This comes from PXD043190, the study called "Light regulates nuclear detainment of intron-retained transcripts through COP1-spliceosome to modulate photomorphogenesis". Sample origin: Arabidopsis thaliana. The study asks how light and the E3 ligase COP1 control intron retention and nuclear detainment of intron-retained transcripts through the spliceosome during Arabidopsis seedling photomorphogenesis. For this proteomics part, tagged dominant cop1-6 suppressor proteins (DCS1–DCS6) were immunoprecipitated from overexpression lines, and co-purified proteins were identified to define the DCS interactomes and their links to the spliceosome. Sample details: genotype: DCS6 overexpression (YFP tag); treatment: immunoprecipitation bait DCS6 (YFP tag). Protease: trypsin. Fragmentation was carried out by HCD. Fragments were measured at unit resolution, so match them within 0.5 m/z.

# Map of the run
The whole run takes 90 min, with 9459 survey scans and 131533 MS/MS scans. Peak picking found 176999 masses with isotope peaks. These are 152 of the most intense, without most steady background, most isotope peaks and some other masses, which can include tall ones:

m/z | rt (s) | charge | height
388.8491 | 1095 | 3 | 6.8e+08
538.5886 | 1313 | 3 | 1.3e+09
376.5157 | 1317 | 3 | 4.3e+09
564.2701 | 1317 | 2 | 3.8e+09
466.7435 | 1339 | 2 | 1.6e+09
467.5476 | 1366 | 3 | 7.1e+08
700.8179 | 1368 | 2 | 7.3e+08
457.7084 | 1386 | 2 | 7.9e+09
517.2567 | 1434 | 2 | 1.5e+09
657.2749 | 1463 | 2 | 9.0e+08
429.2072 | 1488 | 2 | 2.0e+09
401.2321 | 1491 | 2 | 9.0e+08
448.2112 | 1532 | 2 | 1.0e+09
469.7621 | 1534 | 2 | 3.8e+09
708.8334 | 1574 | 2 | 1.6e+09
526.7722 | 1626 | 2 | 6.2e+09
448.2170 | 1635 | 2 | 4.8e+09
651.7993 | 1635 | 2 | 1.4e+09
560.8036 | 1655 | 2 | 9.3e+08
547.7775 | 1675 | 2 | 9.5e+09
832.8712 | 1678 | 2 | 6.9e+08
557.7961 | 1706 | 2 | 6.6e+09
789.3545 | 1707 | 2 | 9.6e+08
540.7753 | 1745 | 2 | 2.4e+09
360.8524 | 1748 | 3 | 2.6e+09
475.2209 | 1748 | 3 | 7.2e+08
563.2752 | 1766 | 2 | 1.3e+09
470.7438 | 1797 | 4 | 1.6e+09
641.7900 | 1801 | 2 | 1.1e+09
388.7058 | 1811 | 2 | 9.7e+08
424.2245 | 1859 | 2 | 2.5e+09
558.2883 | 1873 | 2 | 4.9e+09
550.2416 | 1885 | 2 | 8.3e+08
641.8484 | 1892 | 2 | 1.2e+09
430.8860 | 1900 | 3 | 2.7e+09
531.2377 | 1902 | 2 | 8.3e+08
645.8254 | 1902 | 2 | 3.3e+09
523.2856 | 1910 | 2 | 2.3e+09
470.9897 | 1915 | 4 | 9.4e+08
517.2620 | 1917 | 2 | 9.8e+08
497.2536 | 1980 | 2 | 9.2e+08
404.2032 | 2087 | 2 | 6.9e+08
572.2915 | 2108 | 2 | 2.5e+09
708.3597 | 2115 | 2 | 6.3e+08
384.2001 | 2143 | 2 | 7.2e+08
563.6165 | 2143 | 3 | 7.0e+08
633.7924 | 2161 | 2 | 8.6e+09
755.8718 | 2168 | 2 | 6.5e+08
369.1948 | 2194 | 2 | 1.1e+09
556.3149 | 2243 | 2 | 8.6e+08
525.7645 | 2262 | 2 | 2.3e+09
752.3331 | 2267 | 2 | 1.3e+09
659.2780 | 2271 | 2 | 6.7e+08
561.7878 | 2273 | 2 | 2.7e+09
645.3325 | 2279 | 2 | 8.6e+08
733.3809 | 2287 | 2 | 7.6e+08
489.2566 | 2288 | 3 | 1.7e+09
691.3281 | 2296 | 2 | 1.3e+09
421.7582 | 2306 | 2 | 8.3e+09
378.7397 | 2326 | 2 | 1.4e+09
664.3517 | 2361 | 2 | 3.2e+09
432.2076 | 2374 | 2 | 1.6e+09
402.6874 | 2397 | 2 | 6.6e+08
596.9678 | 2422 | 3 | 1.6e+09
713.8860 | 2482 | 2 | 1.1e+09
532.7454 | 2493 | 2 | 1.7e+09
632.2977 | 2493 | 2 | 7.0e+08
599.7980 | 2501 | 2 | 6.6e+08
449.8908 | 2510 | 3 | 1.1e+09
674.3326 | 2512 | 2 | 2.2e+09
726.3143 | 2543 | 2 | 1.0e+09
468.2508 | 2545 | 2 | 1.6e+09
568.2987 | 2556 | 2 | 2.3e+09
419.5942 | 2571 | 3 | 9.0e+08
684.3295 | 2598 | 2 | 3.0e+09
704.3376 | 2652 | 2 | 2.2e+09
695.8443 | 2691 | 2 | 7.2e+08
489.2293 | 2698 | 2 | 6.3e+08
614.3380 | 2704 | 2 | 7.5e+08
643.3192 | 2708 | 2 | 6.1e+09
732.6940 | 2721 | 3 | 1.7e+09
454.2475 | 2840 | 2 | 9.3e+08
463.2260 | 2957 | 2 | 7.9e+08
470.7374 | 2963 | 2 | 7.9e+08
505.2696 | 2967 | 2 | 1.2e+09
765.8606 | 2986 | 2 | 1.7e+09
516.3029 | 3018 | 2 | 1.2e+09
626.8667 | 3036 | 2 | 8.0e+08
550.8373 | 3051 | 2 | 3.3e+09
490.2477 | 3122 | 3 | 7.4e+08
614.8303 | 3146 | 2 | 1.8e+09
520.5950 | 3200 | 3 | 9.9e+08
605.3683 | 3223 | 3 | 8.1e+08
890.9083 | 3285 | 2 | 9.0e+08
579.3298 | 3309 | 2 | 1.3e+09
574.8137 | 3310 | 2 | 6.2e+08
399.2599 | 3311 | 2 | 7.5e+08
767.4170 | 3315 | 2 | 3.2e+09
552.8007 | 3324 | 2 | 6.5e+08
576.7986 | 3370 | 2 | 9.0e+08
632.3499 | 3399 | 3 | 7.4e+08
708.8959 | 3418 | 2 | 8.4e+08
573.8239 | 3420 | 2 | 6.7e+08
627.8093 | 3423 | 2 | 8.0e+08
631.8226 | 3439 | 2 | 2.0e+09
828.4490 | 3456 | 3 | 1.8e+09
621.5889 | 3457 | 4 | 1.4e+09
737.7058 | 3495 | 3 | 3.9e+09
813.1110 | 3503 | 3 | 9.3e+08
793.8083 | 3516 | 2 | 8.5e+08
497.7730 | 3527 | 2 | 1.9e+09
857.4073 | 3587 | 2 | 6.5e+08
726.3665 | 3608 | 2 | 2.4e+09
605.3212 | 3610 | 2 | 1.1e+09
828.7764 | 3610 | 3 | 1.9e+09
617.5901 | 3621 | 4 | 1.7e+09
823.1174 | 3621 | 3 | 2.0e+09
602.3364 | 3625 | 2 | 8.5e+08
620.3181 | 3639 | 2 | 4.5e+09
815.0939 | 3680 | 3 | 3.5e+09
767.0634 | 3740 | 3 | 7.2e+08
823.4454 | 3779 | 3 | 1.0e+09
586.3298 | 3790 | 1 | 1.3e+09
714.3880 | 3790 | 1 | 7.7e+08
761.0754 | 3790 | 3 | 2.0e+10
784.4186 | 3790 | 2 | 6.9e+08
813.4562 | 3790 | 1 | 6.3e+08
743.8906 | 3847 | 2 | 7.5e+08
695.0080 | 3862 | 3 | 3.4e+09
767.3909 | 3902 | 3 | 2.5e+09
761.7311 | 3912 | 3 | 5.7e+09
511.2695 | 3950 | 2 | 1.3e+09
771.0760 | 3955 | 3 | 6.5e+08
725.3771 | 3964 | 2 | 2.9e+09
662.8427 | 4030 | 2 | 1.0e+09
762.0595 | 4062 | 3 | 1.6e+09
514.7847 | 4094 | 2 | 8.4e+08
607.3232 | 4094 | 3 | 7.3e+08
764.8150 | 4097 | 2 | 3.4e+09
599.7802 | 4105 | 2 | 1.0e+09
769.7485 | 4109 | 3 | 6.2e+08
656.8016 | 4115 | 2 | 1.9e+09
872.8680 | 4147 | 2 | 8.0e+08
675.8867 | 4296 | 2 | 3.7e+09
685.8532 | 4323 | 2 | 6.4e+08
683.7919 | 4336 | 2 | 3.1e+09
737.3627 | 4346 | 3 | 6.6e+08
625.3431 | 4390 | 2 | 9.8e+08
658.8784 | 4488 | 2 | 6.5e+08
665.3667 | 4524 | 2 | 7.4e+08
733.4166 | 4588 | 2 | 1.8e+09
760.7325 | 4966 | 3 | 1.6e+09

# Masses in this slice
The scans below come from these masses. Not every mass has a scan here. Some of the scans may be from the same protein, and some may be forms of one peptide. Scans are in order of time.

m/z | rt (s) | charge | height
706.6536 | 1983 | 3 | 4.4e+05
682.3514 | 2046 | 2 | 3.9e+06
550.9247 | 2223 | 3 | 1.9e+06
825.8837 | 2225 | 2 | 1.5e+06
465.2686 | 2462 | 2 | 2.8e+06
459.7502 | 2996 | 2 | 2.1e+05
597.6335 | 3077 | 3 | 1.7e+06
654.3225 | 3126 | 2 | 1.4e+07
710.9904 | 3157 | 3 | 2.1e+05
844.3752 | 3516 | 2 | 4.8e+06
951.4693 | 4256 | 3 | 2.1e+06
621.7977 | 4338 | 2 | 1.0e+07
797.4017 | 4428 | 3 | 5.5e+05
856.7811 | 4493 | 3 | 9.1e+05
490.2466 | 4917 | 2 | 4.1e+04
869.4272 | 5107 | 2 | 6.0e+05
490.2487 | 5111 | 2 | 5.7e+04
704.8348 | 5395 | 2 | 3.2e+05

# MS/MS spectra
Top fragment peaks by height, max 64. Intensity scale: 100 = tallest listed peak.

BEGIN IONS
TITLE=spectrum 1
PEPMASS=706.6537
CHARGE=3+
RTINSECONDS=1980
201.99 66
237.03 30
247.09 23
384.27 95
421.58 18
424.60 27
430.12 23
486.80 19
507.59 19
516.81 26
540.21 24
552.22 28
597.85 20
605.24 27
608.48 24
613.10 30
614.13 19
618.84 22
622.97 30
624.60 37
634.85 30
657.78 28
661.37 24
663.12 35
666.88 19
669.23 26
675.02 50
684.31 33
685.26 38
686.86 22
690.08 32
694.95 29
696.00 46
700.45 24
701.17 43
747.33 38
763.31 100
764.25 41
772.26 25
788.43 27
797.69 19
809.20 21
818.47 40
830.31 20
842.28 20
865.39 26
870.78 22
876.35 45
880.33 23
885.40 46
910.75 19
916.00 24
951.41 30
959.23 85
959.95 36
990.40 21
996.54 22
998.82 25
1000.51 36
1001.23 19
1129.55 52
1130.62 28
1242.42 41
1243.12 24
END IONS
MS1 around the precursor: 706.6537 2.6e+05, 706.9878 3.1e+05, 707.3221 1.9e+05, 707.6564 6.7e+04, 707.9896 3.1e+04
ID: NSSAEHHILEDNSNSVHVE
Conf.: almost certain
From: AT5g04550/T32M21_140 (At5g04550, Q9LZ71)
Marked peaks: {"b2": 201.99, "y2": 247.09, "y3": 384.27, "y5-H2O": 552.22, "b18^3": 657.78, "y6": 684.31, "y13^2": 747.33, "b7": 763.31, "b7 M+1": 764.25, "b15^2": 818.47, "b8": 876.35, "y15^2": 880.33, "y8": 885.40, "y17^2": 959.23, "y9": 1000.51, "y10": 1129.55, "y10 M+1": 1130.62, "y11": 1242.42}

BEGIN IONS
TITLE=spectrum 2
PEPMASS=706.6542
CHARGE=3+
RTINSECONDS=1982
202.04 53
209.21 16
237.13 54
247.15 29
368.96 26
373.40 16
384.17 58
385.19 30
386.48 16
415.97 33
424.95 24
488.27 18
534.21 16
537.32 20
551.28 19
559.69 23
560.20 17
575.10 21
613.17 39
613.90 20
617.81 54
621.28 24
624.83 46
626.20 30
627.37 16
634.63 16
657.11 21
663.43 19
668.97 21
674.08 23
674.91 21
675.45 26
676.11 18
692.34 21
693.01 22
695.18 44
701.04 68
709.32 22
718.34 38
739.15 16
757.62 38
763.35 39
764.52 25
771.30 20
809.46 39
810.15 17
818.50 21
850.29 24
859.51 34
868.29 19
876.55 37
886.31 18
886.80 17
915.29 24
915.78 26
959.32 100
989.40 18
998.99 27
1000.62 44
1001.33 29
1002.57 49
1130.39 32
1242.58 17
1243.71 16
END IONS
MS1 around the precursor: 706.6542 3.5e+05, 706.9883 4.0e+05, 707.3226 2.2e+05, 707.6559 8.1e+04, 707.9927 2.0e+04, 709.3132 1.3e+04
Same precursor as scan 1 and at about the same time. The peaks in common include scan 1's b7, b8, b15^2, y2, y3, y9, y11 and y17^2.
ID: NSSAEHHILEDNSNSVHVE
Conf.: almost certain
From: AT5g04550/T32M21_140 (At5g04550, Q9LZ71)
Marked peaks: {"b2": 202.04, "y2": 247.15, "y3": 384.17, "y7^2": 386.48, "b10^2": 559.69, "b17^3": 624.83, "b6": 626.20, "b6 M+1": 627.37, "y18^3": 668.97, "p-H2O^3": 701.04, "b7": 763.35, "b7 M+1": 764.52, "y7": 771.30, "b15-H2O^2": 809.46, "b15^2": 818.50, "b16^2 or y8-NH3": 868.29, "b8": 876.55, "y16^2": 915.78, "y17^2": 959.32, "b9": 989.40, "y9": 1000.62, "y18^2": 1002.57, "y11": 1242.58, "y11 M+1": 1243.71}

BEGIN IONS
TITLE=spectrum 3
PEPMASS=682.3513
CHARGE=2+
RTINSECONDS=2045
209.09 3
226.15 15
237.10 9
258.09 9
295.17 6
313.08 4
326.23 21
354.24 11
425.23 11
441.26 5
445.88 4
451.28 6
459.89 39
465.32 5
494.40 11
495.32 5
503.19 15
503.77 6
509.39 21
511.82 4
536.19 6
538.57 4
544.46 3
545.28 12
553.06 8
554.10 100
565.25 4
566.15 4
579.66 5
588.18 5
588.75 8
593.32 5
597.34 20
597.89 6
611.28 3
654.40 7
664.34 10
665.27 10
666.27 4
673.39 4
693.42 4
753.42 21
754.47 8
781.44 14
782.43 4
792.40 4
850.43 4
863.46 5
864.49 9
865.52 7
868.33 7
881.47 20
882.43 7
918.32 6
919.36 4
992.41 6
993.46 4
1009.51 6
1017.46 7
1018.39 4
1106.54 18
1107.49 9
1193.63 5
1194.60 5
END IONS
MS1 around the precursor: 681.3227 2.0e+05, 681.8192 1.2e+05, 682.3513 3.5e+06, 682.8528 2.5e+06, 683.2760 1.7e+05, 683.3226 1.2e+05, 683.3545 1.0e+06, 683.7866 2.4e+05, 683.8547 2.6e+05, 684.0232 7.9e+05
ID: VASPQQAQEVHVA
Conf.: almost certain
From: Triosephosphate isomerase, chloroplastic (TIM, Q9SKP6)
Marked peaks: {"b3": 258.09, "y3": 326.23, "y4": 425.23, "y8^2": 441.26, "b5-H2O": 465.32, "y5-H2O": 536.19, "y10^2 or y5": 554.10, "b6-H2O": 593.32, "y11^2": 597.34, "b6": 611.28, "b7-H2O or y6-H2O": 664.34, "b7-NH3 or y6-NH3": 665.27, "p-H2O^2": 673.39, "y7": 753.42, "y7 M+1": 754.47, "b8-H2O": 792.40, "y8-H2O": 863.46, "y8-NH3": 864.49, "y8-NH3 M+1": 865.52, "y8": 881.47, "y8 M+1": 882.43, "y9-NH3": 992.41, "y9-NH3 M+1": 993.46, "y9": 1009.51, "y10": 1106.54, "y10 M+1": 1107.49, "y11": 1193.63, "y11 M+1": 1194.60}

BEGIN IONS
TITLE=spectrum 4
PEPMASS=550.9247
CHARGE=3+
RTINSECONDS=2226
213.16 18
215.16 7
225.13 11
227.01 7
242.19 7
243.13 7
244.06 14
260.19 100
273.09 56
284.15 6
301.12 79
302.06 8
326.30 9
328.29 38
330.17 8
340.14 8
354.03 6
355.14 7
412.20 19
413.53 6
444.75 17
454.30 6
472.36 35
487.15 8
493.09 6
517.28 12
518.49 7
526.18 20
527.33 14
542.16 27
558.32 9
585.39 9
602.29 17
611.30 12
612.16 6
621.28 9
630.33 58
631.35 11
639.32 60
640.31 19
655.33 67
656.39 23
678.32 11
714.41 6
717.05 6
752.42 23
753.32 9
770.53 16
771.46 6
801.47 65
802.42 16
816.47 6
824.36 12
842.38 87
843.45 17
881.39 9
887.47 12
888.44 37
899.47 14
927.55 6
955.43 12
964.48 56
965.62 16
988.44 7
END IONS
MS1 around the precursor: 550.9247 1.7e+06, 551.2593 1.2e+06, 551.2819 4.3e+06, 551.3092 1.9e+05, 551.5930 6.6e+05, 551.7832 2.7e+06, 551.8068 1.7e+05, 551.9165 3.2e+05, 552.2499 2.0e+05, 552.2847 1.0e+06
ID: SHEGDLLEDPANEPK
Conf.: almost certain
From: Argininosuccinate synthase, chloroplastic (At4g24830, Q9SZX3)
Marked peaks: {"b2": 225.13, "y2": 244.06, "a3": 326.30, "y6^2": 328.29, "b3": 354.03, "y4": 487.15, "b5": 526.18, "y5": 558.32, "a6": 611.30, "b6-H2O or y11^2": 621.28, "b6": 639.32, "b6 M+1": 640.31, "y6": 655.33, "y6 M+1": 656.39, "b7": 752.42, "b7 M+1": 753.32, "y7": 770.53, "y7 M+1": 771.46, "b8": 881.39, "y8": 899.47}

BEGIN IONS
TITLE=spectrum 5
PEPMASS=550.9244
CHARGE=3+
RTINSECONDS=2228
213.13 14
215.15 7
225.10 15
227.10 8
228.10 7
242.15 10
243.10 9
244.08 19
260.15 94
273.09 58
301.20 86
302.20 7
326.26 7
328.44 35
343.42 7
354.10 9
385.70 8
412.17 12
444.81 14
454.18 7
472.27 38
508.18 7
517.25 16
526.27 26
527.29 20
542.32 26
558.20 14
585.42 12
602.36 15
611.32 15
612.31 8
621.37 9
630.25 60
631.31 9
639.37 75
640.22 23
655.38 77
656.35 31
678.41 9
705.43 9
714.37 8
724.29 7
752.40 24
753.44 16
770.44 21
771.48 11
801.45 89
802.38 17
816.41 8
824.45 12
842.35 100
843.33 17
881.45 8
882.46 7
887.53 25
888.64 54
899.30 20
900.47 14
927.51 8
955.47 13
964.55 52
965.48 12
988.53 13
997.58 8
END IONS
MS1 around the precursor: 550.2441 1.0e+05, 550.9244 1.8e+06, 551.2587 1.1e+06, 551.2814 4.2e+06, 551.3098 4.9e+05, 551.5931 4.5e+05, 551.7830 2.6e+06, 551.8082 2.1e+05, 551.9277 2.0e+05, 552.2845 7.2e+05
Same precursor as scan 4 and at about the same time. The peaks in common include that scan's b6, b7, b8, y5, y6, y6^2, y7 and y8.
ID: SHEGDLLEDPANEPK
Conf.: almost certain
From: Argininosuccinate synthase, chloroplastic (At4g24830, Q9SZX3)
Marked peaks: {"b2": 225.10, "y2-NH3": 227.10, "y2 or y4^2": 244.08, "a3": 326.26, "y6^2": 328.44, "b3": 354.10, "y7^2": 385.70, "b5-H2O": 508.18, "b5": 526.27, "y5": 558.20, "a6": 611.32, "b6": 639.37, "b6 M+1": 640.22, "y6": 655.38, "y6 M+1": 656.35, "b7": 752.40, "y7": 770.44, "y7 M+1": 771.48, "b8": 881.45, "y8": 899.30, "y8 M+1": 900.47}

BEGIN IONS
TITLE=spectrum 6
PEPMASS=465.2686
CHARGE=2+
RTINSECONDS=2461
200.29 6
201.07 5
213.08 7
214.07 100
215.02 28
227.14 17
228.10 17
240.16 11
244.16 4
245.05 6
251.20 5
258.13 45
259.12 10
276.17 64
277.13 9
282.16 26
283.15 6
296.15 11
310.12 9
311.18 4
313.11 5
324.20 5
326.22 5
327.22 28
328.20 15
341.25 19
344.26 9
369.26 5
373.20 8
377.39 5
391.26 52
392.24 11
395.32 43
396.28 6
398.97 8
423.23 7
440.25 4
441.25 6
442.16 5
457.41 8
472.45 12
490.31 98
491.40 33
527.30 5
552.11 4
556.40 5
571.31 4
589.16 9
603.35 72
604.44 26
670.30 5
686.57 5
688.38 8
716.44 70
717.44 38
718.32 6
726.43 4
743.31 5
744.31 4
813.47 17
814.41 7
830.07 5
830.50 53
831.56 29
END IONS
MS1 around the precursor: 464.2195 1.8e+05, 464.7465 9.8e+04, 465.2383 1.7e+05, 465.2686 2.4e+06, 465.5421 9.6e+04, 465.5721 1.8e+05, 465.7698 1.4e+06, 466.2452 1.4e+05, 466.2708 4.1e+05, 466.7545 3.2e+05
ID: VNLIVDEK
Conf.: almost certain
From: Pentatricopeptide repeat-containing protein At5g46580, chloroplastic (At5g46580, Q9LS25)
Marked peaks: {"b2": 214.07, "y2-H2O": 258.13, "y2": 276.17, "b3-NH3": 310.12, "b3": 327.22, "y3-H2O": 373.20, "y3": 391.26, "y3 M+1": 392.24, "b4-NH3": 423.23, "b4": 440.25, "y4": 490.31, "y4 M+1": 491.40, "y5": 603.35, "y5 M+1": 604.44, "y6": 716.44, "y6 M+1": 717.44, "y7-NH3": 813.47, "y7-NH3 M+1": 814.41, "y7": 830.50, "y7 M+1": 831.56}

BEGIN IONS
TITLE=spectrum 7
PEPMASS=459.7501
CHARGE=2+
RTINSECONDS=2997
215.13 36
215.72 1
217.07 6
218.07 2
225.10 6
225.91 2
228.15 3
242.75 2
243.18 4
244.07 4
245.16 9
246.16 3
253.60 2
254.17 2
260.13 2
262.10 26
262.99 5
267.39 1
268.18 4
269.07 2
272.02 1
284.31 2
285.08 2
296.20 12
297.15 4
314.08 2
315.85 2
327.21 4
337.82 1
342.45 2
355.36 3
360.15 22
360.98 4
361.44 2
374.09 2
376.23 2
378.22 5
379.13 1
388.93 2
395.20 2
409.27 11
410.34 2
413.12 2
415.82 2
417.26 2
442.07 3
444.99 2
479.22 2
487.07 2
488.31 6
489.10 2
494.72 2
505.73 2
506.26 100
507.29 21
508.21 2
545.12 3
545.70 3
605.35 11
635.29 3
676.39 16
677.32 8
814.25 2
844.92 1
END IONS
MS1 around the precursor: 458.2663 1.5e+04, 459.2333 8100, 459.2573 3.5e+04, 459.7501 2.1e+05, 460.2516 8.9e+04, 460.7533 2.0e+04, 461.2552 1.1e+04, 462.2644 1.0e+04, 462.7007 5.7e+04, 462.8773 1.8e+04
ID: ELAVPFDK
Conf.: almost certain
From: ABC transporter G family member 36 (ABCG36, Q9XIE2)
Marked peaks: {"a2": 215.13, "b2-H2O": 225.10, "b2": 243.18, "y2-H2O": 244.07, "y2-NH3": 245.16, "y2": 262.10, "b3-H2O": 296.20, "y3": 409.27, "y3 M+1": 410.34, "y4-H2O": 488.31, "y4": 506.26, "y4 M+1": 507.29, "y5": 605.35, "y6": 676.39, "y6 M+1": 677.32}

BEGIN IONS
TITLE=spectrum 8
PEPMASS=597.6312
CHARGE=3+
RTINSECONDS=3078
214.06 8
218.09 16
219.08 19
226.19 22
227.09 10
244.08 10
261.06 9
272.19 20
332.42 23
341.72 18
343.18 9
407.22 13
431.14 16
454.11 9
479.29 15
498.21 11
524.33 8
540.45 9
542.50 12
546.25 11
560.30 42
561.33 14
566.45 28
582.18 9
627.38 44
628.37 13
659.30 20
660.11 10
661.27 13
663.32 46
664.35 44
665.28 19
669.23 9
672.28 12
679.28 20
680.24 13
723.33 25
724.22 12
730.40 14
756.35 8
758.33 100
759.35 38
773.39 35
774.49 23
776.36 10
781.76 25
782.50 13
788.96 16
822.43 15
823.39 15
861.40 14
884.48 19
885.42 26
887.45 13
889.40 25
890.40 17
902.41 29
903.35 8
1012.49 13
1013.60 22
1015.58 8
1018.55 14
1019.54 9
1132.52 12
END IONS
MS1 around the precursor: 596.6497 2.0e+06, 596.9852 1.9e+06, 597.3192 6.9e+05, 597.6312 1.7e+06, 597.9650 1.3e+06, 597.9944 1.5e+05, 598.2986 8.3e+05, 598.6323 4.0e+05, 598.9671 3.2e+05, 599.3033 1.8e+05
ID: LIRDEMMENVENVAK
Conf.: almost certain
From: AT5g04550/T32M21_140 (At5g04550, Q9LZ71)
Marked peaks: {"y2": 218.09, "y4": 431.14, "b4": 498.21, "y5": 560.30, "y5 M+1": 561.33, "b5": 627.38, "b5 M+1": 628.37, "y6": 659.30, "y6 M+1": 660.11, "a6": 730.40, "y7-NH3": 756.35, "b6": 758.33, "b6 M+1": 759.35, "y7": 773.39, "y8-NH3": 885.42, "b7": 889.40, "b7 M+1": 890.40, "y8": 902.41, "y8 M+1": 903.35, "b8": 1018.55, "b8 M+1": 1019.54, "b9": 1132.52}

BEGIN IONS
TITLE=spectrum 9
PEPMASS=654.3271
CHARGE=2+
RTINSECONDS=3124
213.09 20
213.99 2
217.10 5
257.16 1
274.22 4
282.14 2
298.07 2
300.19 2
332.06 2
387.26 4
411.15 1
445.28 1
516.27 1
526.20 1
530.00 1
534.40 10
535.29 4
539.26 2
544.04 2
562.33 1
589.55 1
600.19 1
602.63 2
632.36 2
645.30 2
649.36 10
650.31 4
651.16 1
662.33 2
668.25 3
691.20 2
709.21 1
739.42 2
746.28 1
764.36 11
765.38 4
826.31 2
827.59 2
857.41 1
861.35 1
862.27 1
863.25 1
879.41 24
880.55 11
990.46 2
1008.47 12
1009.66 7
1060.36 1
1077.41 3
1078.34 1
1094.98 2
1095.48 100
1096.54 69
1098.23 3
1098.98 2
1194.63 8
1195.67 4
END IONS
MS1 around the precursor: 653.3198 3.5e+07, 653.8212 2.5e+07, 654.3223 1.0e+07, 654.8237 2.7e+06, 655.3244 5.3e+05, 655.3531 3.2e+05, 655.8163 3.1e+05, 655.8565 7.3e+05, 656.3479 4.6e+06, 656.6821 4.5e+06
ID: LVSEDDDFIVR
Conf.: almost certain
From: AT5g04550/T32M21_140 (At5g04550, Q9LZ71)
Marked peaks: {"b2": 213.09, "y2": 274.22, "b3": 300.19, "y3": 387.26, "y4": 534.40, "y4 M+1": 535.29, "p-H2O^2": 645.30, "y5": 649.36, "y5 M+1": 650.31, "y6": 764.36, "y6 M+1": 765.38, "y7": 879.41, "y7 M+1": 880.55, "y8": 1008.47, "y8 M+1": 1009.66, "y9-H2O": 1077.41, "y9-H2O M+1": 1078.34, "y9": 1095.48, "y9 M+1": 1096.54, "y10": 1194.63, "y10 M+1": 1195.67}

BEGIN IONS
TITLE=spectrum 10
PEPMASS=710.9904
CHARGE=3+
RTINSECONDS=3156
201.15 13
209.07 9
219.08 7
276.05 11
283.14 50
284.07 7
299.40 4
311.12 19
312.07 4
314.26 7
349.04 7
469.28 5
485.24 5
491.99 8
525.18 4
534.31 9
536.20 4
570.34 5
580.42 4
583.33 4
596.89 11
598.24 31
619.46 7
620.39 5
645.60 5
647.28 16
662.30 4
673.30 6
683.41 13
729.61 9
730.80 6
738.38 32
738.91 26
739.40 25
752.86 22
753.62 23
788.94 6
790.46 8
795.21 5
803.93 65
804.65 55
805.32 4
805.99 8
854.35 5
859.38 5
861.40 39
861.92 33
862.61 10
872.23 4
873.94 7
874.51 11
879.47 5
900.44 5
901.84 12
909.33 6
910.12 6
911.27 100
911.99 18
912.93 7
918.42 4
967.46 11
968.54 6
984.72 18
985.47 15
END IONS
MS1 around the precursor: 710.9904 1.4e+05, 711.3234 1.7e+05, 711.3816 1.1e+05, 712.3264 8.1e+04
ID: YFVDMPGEMRDQGVTETR
Conf.: almost certain
From: ABC transporter G family member 36 (ABCG36, Q9XIE2)
Marked peaks: {"y2": 276.05, "a2": 283.14, "b2": 311.12, "b4": 525.18, "y10^2": 596.89, "y6": 662.30, "y13^2": 738.38, "y7": 790.46, "y14^2": 803.93, "y15^2": 861.40, "y16-H2O^2": 901.84, "y16^2": 911.27, "y17^2": 984.72}

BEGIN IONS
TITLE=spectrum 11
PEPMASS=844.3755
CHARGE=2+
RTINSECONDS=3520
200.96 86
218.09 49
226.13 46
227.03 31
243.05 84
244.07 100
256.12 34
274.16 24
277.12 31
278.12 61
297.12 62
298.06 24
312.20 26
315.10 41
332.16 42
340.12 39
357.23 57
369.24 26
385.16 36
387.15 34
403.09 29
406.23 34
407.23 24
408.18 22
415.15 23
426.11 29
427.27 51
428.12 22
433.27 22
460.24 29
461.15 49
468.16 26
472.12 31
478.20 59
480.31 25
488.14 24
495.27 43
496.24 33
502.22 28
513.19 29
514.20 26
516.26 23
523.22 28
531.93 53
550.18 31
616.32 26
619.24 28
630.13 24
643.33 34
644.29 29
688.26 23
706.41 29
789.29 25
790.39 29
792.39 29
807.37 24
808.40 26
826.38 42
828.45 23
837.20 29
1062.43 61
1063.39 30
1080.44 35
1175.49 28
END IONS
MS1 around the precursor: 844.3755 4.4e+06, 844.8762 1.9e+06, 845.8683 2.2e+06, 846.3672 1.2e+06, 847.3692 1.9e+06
ID: QDISSFEGSEIYNQA
Conf.: almost certain
From: Argininosuccinate synthase, chloroplastic (At4g24830, Q9SZX3)
Marked peaks: {"y2": 218.09, "b2-H2O": 226.13, "b2": 244.07, "y3": 332.16, "b3-NH3": 340.12, "b3": 357.23, "b4-H2O": 426.11, "y4": 495.27, "b5-H2O": 513.19, "b7-H2O": 789.29, "b7-NH3": 790.39, "b7": 807.37, "b10-H2O": 1062.43, "b10-H2O M+1": 1063.39, "b10": 1080.44, "b11-H2O": 1175.49}

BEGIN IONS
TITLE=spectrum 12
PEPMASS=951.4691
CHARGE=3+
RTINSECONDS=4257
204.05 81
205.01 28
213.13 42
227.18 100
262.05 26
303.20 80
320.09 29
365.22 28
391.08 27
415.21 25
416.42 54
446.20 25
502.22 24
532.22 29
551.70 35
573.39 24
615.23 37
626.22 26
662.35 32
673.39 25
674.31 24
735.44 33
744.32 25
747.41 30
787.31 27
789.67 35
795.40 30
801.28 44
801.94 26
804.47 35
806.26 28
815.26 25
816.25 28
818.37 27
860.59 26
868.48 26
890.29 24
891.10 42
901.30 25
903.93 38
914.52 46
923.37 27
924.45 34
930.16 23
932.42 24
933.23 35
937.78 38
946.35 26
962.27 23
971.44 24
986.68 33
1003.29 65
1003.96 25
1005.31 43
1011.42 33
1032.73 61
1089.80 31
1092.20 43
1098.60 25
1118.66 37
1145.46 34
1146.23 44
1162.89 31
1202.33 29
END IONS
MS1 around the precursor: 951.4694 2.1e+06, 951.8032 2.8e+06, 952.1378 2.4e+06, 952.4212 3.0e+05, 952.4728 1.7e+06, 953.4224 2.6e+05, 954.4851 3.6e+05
ID: IIYGGSVNGGNSAELAKEEDIDGFLVGGA
Conf.: highly likely
From: Triosephosphate isomerase, chloroplastic (TIM, Q9SKP6)
Marked peaks: {"y3": 204.05, "b2": 227.18, "y4": 303.20, "y5": 416.42, "b6-H2O": 573.39, "y8": 735.44, "b8": 804.47, "b20^2": 1003.29, "b11": 1032.73, "b23^2": 1145.46}

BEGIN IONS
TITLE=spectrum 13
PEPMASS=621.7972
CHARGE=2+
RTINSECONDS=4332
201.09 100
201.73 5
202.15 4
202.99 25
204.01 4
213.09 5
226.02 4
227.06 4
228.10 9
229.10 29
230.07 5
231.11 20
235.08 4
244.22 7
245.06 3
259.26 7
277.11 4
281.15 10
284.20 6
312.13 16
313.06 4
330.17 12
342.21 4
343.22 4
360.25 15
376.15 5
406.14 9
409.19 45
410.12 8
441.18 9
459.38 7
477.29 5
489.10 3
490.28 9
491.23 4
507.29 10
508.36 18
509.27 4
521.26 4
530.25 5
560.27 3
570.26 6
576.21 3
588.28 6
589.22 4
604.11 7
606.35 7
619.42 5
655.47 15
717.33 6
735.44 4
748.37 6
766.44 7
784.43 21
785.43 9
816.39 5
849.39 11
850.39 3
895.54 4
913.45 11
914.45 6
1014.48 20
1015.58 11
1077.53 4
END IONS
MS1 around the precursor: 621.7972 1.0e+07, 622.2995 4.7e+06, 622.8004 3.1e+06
ID: DLTEEFVKDF
Conf.: almost certain
From: Argininosuccinate synthase, chloroplastic (At4g24830, Q9SZX3)
Marked peaks: {"a2": 201.09, "b2": 229.10, "y2": 281.15, "b3-H2O": 312.13, "b3": 330.17, "y3": 409.19, "y3 M+1": 410.12, "b4-H2O": 441.18, "b4": 459.38, "y4-H2O": 490.28, "y4": 508.36, "y4 M+1": 509.27, "a5": 560.27, "b5-H2O": 570.26, "b5": 588.28, "y5": 655.47, "b6-H2O": 717.33, "b6": 735.44, "y6-H2O": 766.44, "y6": 784.43, "y6 M+1": 785.43, "b7-H2O": 816.39, "y7": 913.45, "y7 M+1": 914.45, "y8": 1014.48, "y8 M+1": 1015.58, "b9": 1077.53}

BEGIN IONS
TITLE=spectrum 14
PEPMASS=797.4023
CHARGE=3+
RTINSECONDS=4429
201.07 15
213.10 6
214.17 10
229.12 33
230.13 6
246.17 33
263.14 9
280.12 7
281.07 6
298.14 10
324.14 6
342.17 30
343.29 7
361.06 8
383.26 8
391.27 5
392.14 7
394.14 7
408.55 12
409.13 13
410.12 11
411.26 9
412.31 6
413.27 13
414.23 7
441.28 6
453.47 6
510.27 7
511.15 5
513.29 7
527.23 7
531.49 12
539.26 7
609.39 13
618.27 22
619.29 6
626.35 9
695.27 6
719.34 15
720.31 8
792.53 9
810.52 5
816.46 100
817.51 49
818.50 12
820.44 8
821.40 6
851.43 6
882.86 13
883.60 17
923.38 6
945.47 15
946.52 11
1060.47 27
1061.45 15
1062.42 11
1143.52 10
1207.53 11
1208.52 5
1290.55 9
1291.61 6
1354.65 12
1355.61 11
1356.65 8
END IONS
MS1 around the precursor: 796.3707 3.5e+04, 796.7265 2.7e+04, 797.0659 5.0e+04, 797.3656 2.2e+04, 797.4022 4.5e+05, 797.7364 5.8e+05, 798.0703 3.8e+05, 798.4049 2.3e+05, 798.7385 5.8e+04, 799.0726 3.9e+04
ID: VELVANPSIIFM[+15.9949]DEPTSGLDAR
Conf.: almost certain
From: ABC transporter G family member 36 (ABCG36, Q9XIE2) (or a close relative)
Marked peaks: {"a2": 201.07, "b2": 229.12, "y2": 246.17, "b3-H2O": 324.14, "b3": 342.17, "y3": 361.06, "a4": 413.27, "b4": 441.28, "y5-H2O": 513.29, "b6-NH3": 609.39, "y6": 618.27, "y6 M+1": 619.29, "b6": 626.35, "y7": 719.34, "y7 M+1": 720.31, "b8": 810.52, "y8": 816.46, "y8 M+1": 817.51, "y16^2": 882.86, "b9": 923.38, "y9": 945.47, "y9 M+1": 946.52, "y10": 1060.47, "y10 M+1": 1061.45, "y11": 1207.53, "y11 M+1": 1208.52, "y12": 1354.65, "y12 M+1": 1355.61}

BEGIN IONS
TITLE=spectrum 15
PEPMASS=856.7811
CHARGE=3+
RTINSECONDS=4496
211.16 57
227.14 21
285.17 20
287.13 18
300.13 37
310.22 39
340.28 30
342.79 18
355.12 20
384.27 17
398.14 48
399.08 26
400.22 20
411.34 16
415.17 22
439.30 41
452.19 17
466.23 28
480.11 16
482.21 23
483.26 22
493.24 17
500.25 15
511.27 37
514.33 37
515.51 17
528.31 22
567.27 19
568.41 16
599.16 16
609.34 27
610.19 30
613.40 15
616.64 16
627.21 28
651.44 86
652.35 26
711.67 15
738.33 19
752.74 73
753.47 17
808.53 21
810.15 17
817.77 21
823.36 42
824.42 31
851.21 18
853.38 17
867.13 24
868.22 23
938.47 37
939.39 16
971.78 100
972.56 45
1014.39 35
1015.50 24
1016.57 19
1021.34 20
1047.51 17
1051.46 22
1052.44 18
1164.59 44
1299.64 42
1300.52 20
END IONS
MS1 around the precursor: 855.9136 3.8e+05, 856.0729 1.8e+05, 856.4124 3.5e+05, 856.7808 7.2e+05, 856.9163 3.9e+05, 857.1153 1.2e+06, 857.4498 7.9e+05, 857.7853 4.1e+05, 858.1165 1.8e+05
ID: QDNGLVPIVEPEILLDGDHPIER
Conf.: highly likely
From: Fructose-bisphosphate aldolase 3, chloroplastic (FBA3, Q9ZU52)
Marked peaks: {"b2-NH3": 227.14, "y2-NH3": 287.13, "b4-NH3": 398.14, "b4": 415.17, "a5": 500.25, "b5-NH3": 511.27, "y4": 514.33, "y4 M+1": 515.51, "b5": 528.31, "b6-H2O": 609.34, "b6": 627.21, "y5": 651.44, "y5 M+1": 652.35, "y13^2": 752.74, "y7": 823.36, "y8": 938.47, "y8 M+1": 939.39, "y17^2": 971.78, "y18^2": 1021.34, "b10-H2O": 1047.51, "y9": 1051.46, "y9 M+1": 1052.44, "y10": 1164.59}

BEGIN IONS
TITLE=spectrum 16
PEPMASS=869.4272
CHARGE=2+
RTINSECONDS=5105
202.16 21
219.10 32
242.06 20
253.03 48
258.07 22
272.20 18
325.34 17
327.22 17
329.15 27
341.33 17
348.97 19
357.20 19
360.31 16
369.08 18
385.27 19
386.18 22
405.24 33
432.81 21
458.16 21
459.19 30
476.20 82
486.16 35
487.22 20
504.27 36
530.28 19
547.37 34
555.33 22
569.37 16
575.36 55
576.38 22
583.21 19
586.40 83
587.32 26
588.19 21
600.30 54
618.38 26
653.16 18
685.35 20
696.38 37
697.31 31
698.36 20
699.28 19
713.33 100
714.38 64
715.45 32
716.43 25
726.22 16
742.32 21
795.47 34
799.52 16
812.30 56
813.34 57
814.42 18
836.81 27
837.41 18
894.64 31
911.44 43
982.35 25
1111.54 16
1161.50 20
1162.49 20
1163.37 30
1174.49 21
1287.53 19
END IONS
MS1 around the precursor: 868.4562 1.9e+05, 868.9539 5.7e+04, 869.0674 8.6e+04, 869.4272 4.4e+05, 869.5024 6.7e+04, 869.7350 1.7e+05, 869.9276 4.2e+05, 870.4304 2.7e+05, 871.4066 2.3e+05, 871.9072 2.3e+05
ID: AFADAVPSWDNIVVAY
Conf.: highly likely
From: Triosephosphate isomerase, chloroplastic (TIM, Q9SKP6)
Marked peaks: {"b2": 219.10, "y2": 253.03, "b3-H2O": 272.20, "b4": 405.24, "b5-H2O": 458.16, "b5": 476.20, "b6": 575.36, "b6 M+1": 576.38, "y10": 1163.37, "b11": 1174.49, "b12": 1287.53}

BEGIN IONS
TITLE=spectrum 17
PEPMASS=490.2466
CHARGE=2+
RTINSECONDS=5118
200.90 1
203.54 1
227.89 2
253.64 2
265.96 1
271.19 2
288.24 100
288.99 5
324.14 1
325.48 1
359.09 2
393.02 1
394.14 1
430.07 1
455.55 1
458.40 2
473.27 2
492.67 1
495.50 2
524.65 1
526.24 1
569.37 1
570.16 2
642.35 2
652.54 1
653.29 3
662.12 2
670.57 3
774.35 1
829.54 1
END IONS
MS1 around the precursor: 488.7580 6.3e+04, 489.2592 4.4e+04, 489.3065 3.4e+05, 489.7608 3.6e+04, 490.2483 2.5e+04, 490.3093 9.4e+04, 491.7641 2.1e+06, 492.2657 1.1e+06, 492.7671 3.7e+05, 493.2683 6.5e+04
ID: no confident match

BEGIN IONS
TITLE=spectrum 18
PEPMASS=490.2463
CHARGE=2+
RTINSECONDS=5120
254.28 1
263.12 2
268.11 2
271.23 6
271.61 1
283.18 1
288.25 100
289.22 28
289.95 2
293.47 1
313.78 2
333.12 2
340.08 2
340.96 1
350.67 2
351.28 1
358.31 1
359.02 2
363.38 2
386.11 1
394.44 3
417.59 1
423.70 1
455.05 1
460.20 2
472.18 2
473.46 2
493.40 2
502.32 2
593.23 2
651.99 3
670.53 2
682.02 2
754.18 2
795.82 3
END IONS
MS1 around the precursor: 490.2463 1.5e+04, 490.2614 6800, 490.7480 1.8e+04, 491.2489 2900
ID: MVGESSTLR
Conf.: less likely
From: Ta11-like non-LTR retrotransposon (C24_LOCUS23868, A0A5S9Y940), if the peptide is right
Marked peaks: {"y2": 288.25}

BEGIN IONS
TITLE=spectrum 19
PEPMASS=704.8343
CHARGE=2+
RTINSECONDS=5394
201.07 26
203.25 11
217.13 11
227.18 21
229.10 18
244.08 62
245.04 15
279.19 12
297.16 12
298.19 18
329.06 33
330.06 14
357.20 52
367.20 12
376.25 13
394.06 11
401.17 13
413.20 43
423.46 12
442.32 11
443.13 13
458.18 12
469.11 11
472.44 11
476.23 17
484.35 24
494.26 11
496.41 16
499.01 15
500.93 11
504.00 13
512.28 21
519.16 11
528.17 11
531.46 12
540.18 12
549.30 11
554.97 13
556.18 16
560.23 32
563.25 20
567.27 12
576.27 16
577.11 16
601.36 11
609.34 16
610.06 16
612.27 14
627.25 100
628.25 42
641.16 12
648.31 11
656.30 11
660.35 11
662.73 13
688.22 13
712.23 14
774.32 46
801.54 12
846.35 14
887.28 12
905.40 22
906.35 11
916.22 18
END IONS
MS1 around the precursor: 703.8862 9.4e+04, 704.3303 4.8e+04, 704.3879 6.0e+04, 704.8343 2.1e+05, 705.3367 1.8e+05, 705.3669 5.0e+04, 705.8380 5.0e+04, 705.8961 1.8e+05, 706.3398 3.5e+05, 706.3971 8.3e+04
ID: DAGIFPEADVDLF
Conf.: almost certain
From: ABC transporter G family member 36 (ABCG36, Q9XIE2) (or a close relative)
Marked peaks: {"b3": 244.08, "y2": 279.19, "b4": 357.20, "y3": 394.06, "b6": 601.36, "b7-H2O": 712.23, "b8": 801.54, "y8": 905.40, "y8 M+1": 906.35}

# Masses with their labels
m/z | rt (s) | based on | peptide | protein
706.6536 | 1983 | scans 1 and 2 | NSSAEHHILEDNSNSVHVE | AT5g04550/T32M21_140 (Q9LZ71)
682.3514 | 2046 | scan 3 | VASPQQAQEVHVA | TIM
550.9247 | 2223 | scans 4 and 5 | SHEGDLLEDPANEPK | At4g24830
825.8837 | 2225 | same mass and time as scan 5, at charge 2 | SHEGDLLEDPANEPK | At4g24830
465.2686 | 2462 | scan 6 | VNLIVDEK | At5g46580
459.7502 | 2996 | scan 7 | ELAVPFDK | ABCG36
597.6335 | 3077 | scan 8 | LIRDEMMENVENVAK | AT5g04550/T32M21_140 (Q9LZ71)
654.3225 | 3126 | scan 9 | LVSEDDDFIVR | AT5g04550/T32M21_140 (Q9LZ71)
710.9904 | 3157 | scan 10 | YFVDMPGEMRDQGVTETR | ABCG36
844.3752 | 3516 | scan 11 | QDISSFEGSEIYNQA | At4g24830
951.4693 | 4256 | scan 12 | IIYGGSVNGGNSAELAKEEDIDGFLVGGA | TIM
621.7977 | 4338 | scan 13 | DLTEEFVKDF | At4g24830
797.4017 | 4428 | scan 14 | VELVANPSIIFM[+15.9949]DEPTSGLDAR | ABCG36 (or a close relative)
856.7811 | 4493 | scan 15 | QDNGLVPIVEPEILLDGDHPIER | FBA3
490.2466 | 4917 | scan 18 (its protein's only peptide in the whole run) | MVGESSTLR (only a guess) | Ta11-like non-LTR retrotransposon (A0A5S9Y940), if the peptide is right (rests on one peptide)
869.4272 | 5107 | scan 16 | AFADAVPSWDNIVVAY | TIM
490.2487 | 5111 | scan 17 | not assigned | -
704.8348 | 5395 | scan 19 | DAGIFPEADVDLF | ABCG36 (or a close relative)

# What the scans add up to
- Scans 1, 2, 8 and 9: 3 peptides of AT5g04550/T32M21_140 (At5g04550, Q9LZ71). These scans cover residues 68-93 and 397-415 of its 599 residues.
- Scans 3, 12 and 16: 3 peptides of Triosephosphate isomerase, chloroplastic (TIM, Q9SKP6). These scans cover residues 209-224, 235-247 and 266-294 of its 315 residues.
- Scans 4, 5, 11 and 13: 3 peptides of Argininosuccinate synthase, chloroplastic (At4g24830, Q9SZX3). These scans cover residues 157-166, 279-293 and 457-471 of its 494 residues.
- Scans 7, 10, 14 and 19: 4 peptides of ABC transporter G family member 36 (ABCG36, Q9XIE2). These scans cover residues 291-303, 496-503, 874-891 and 1031-1052 of its 1469 residues. 2 of the peptides could also come from a close relative.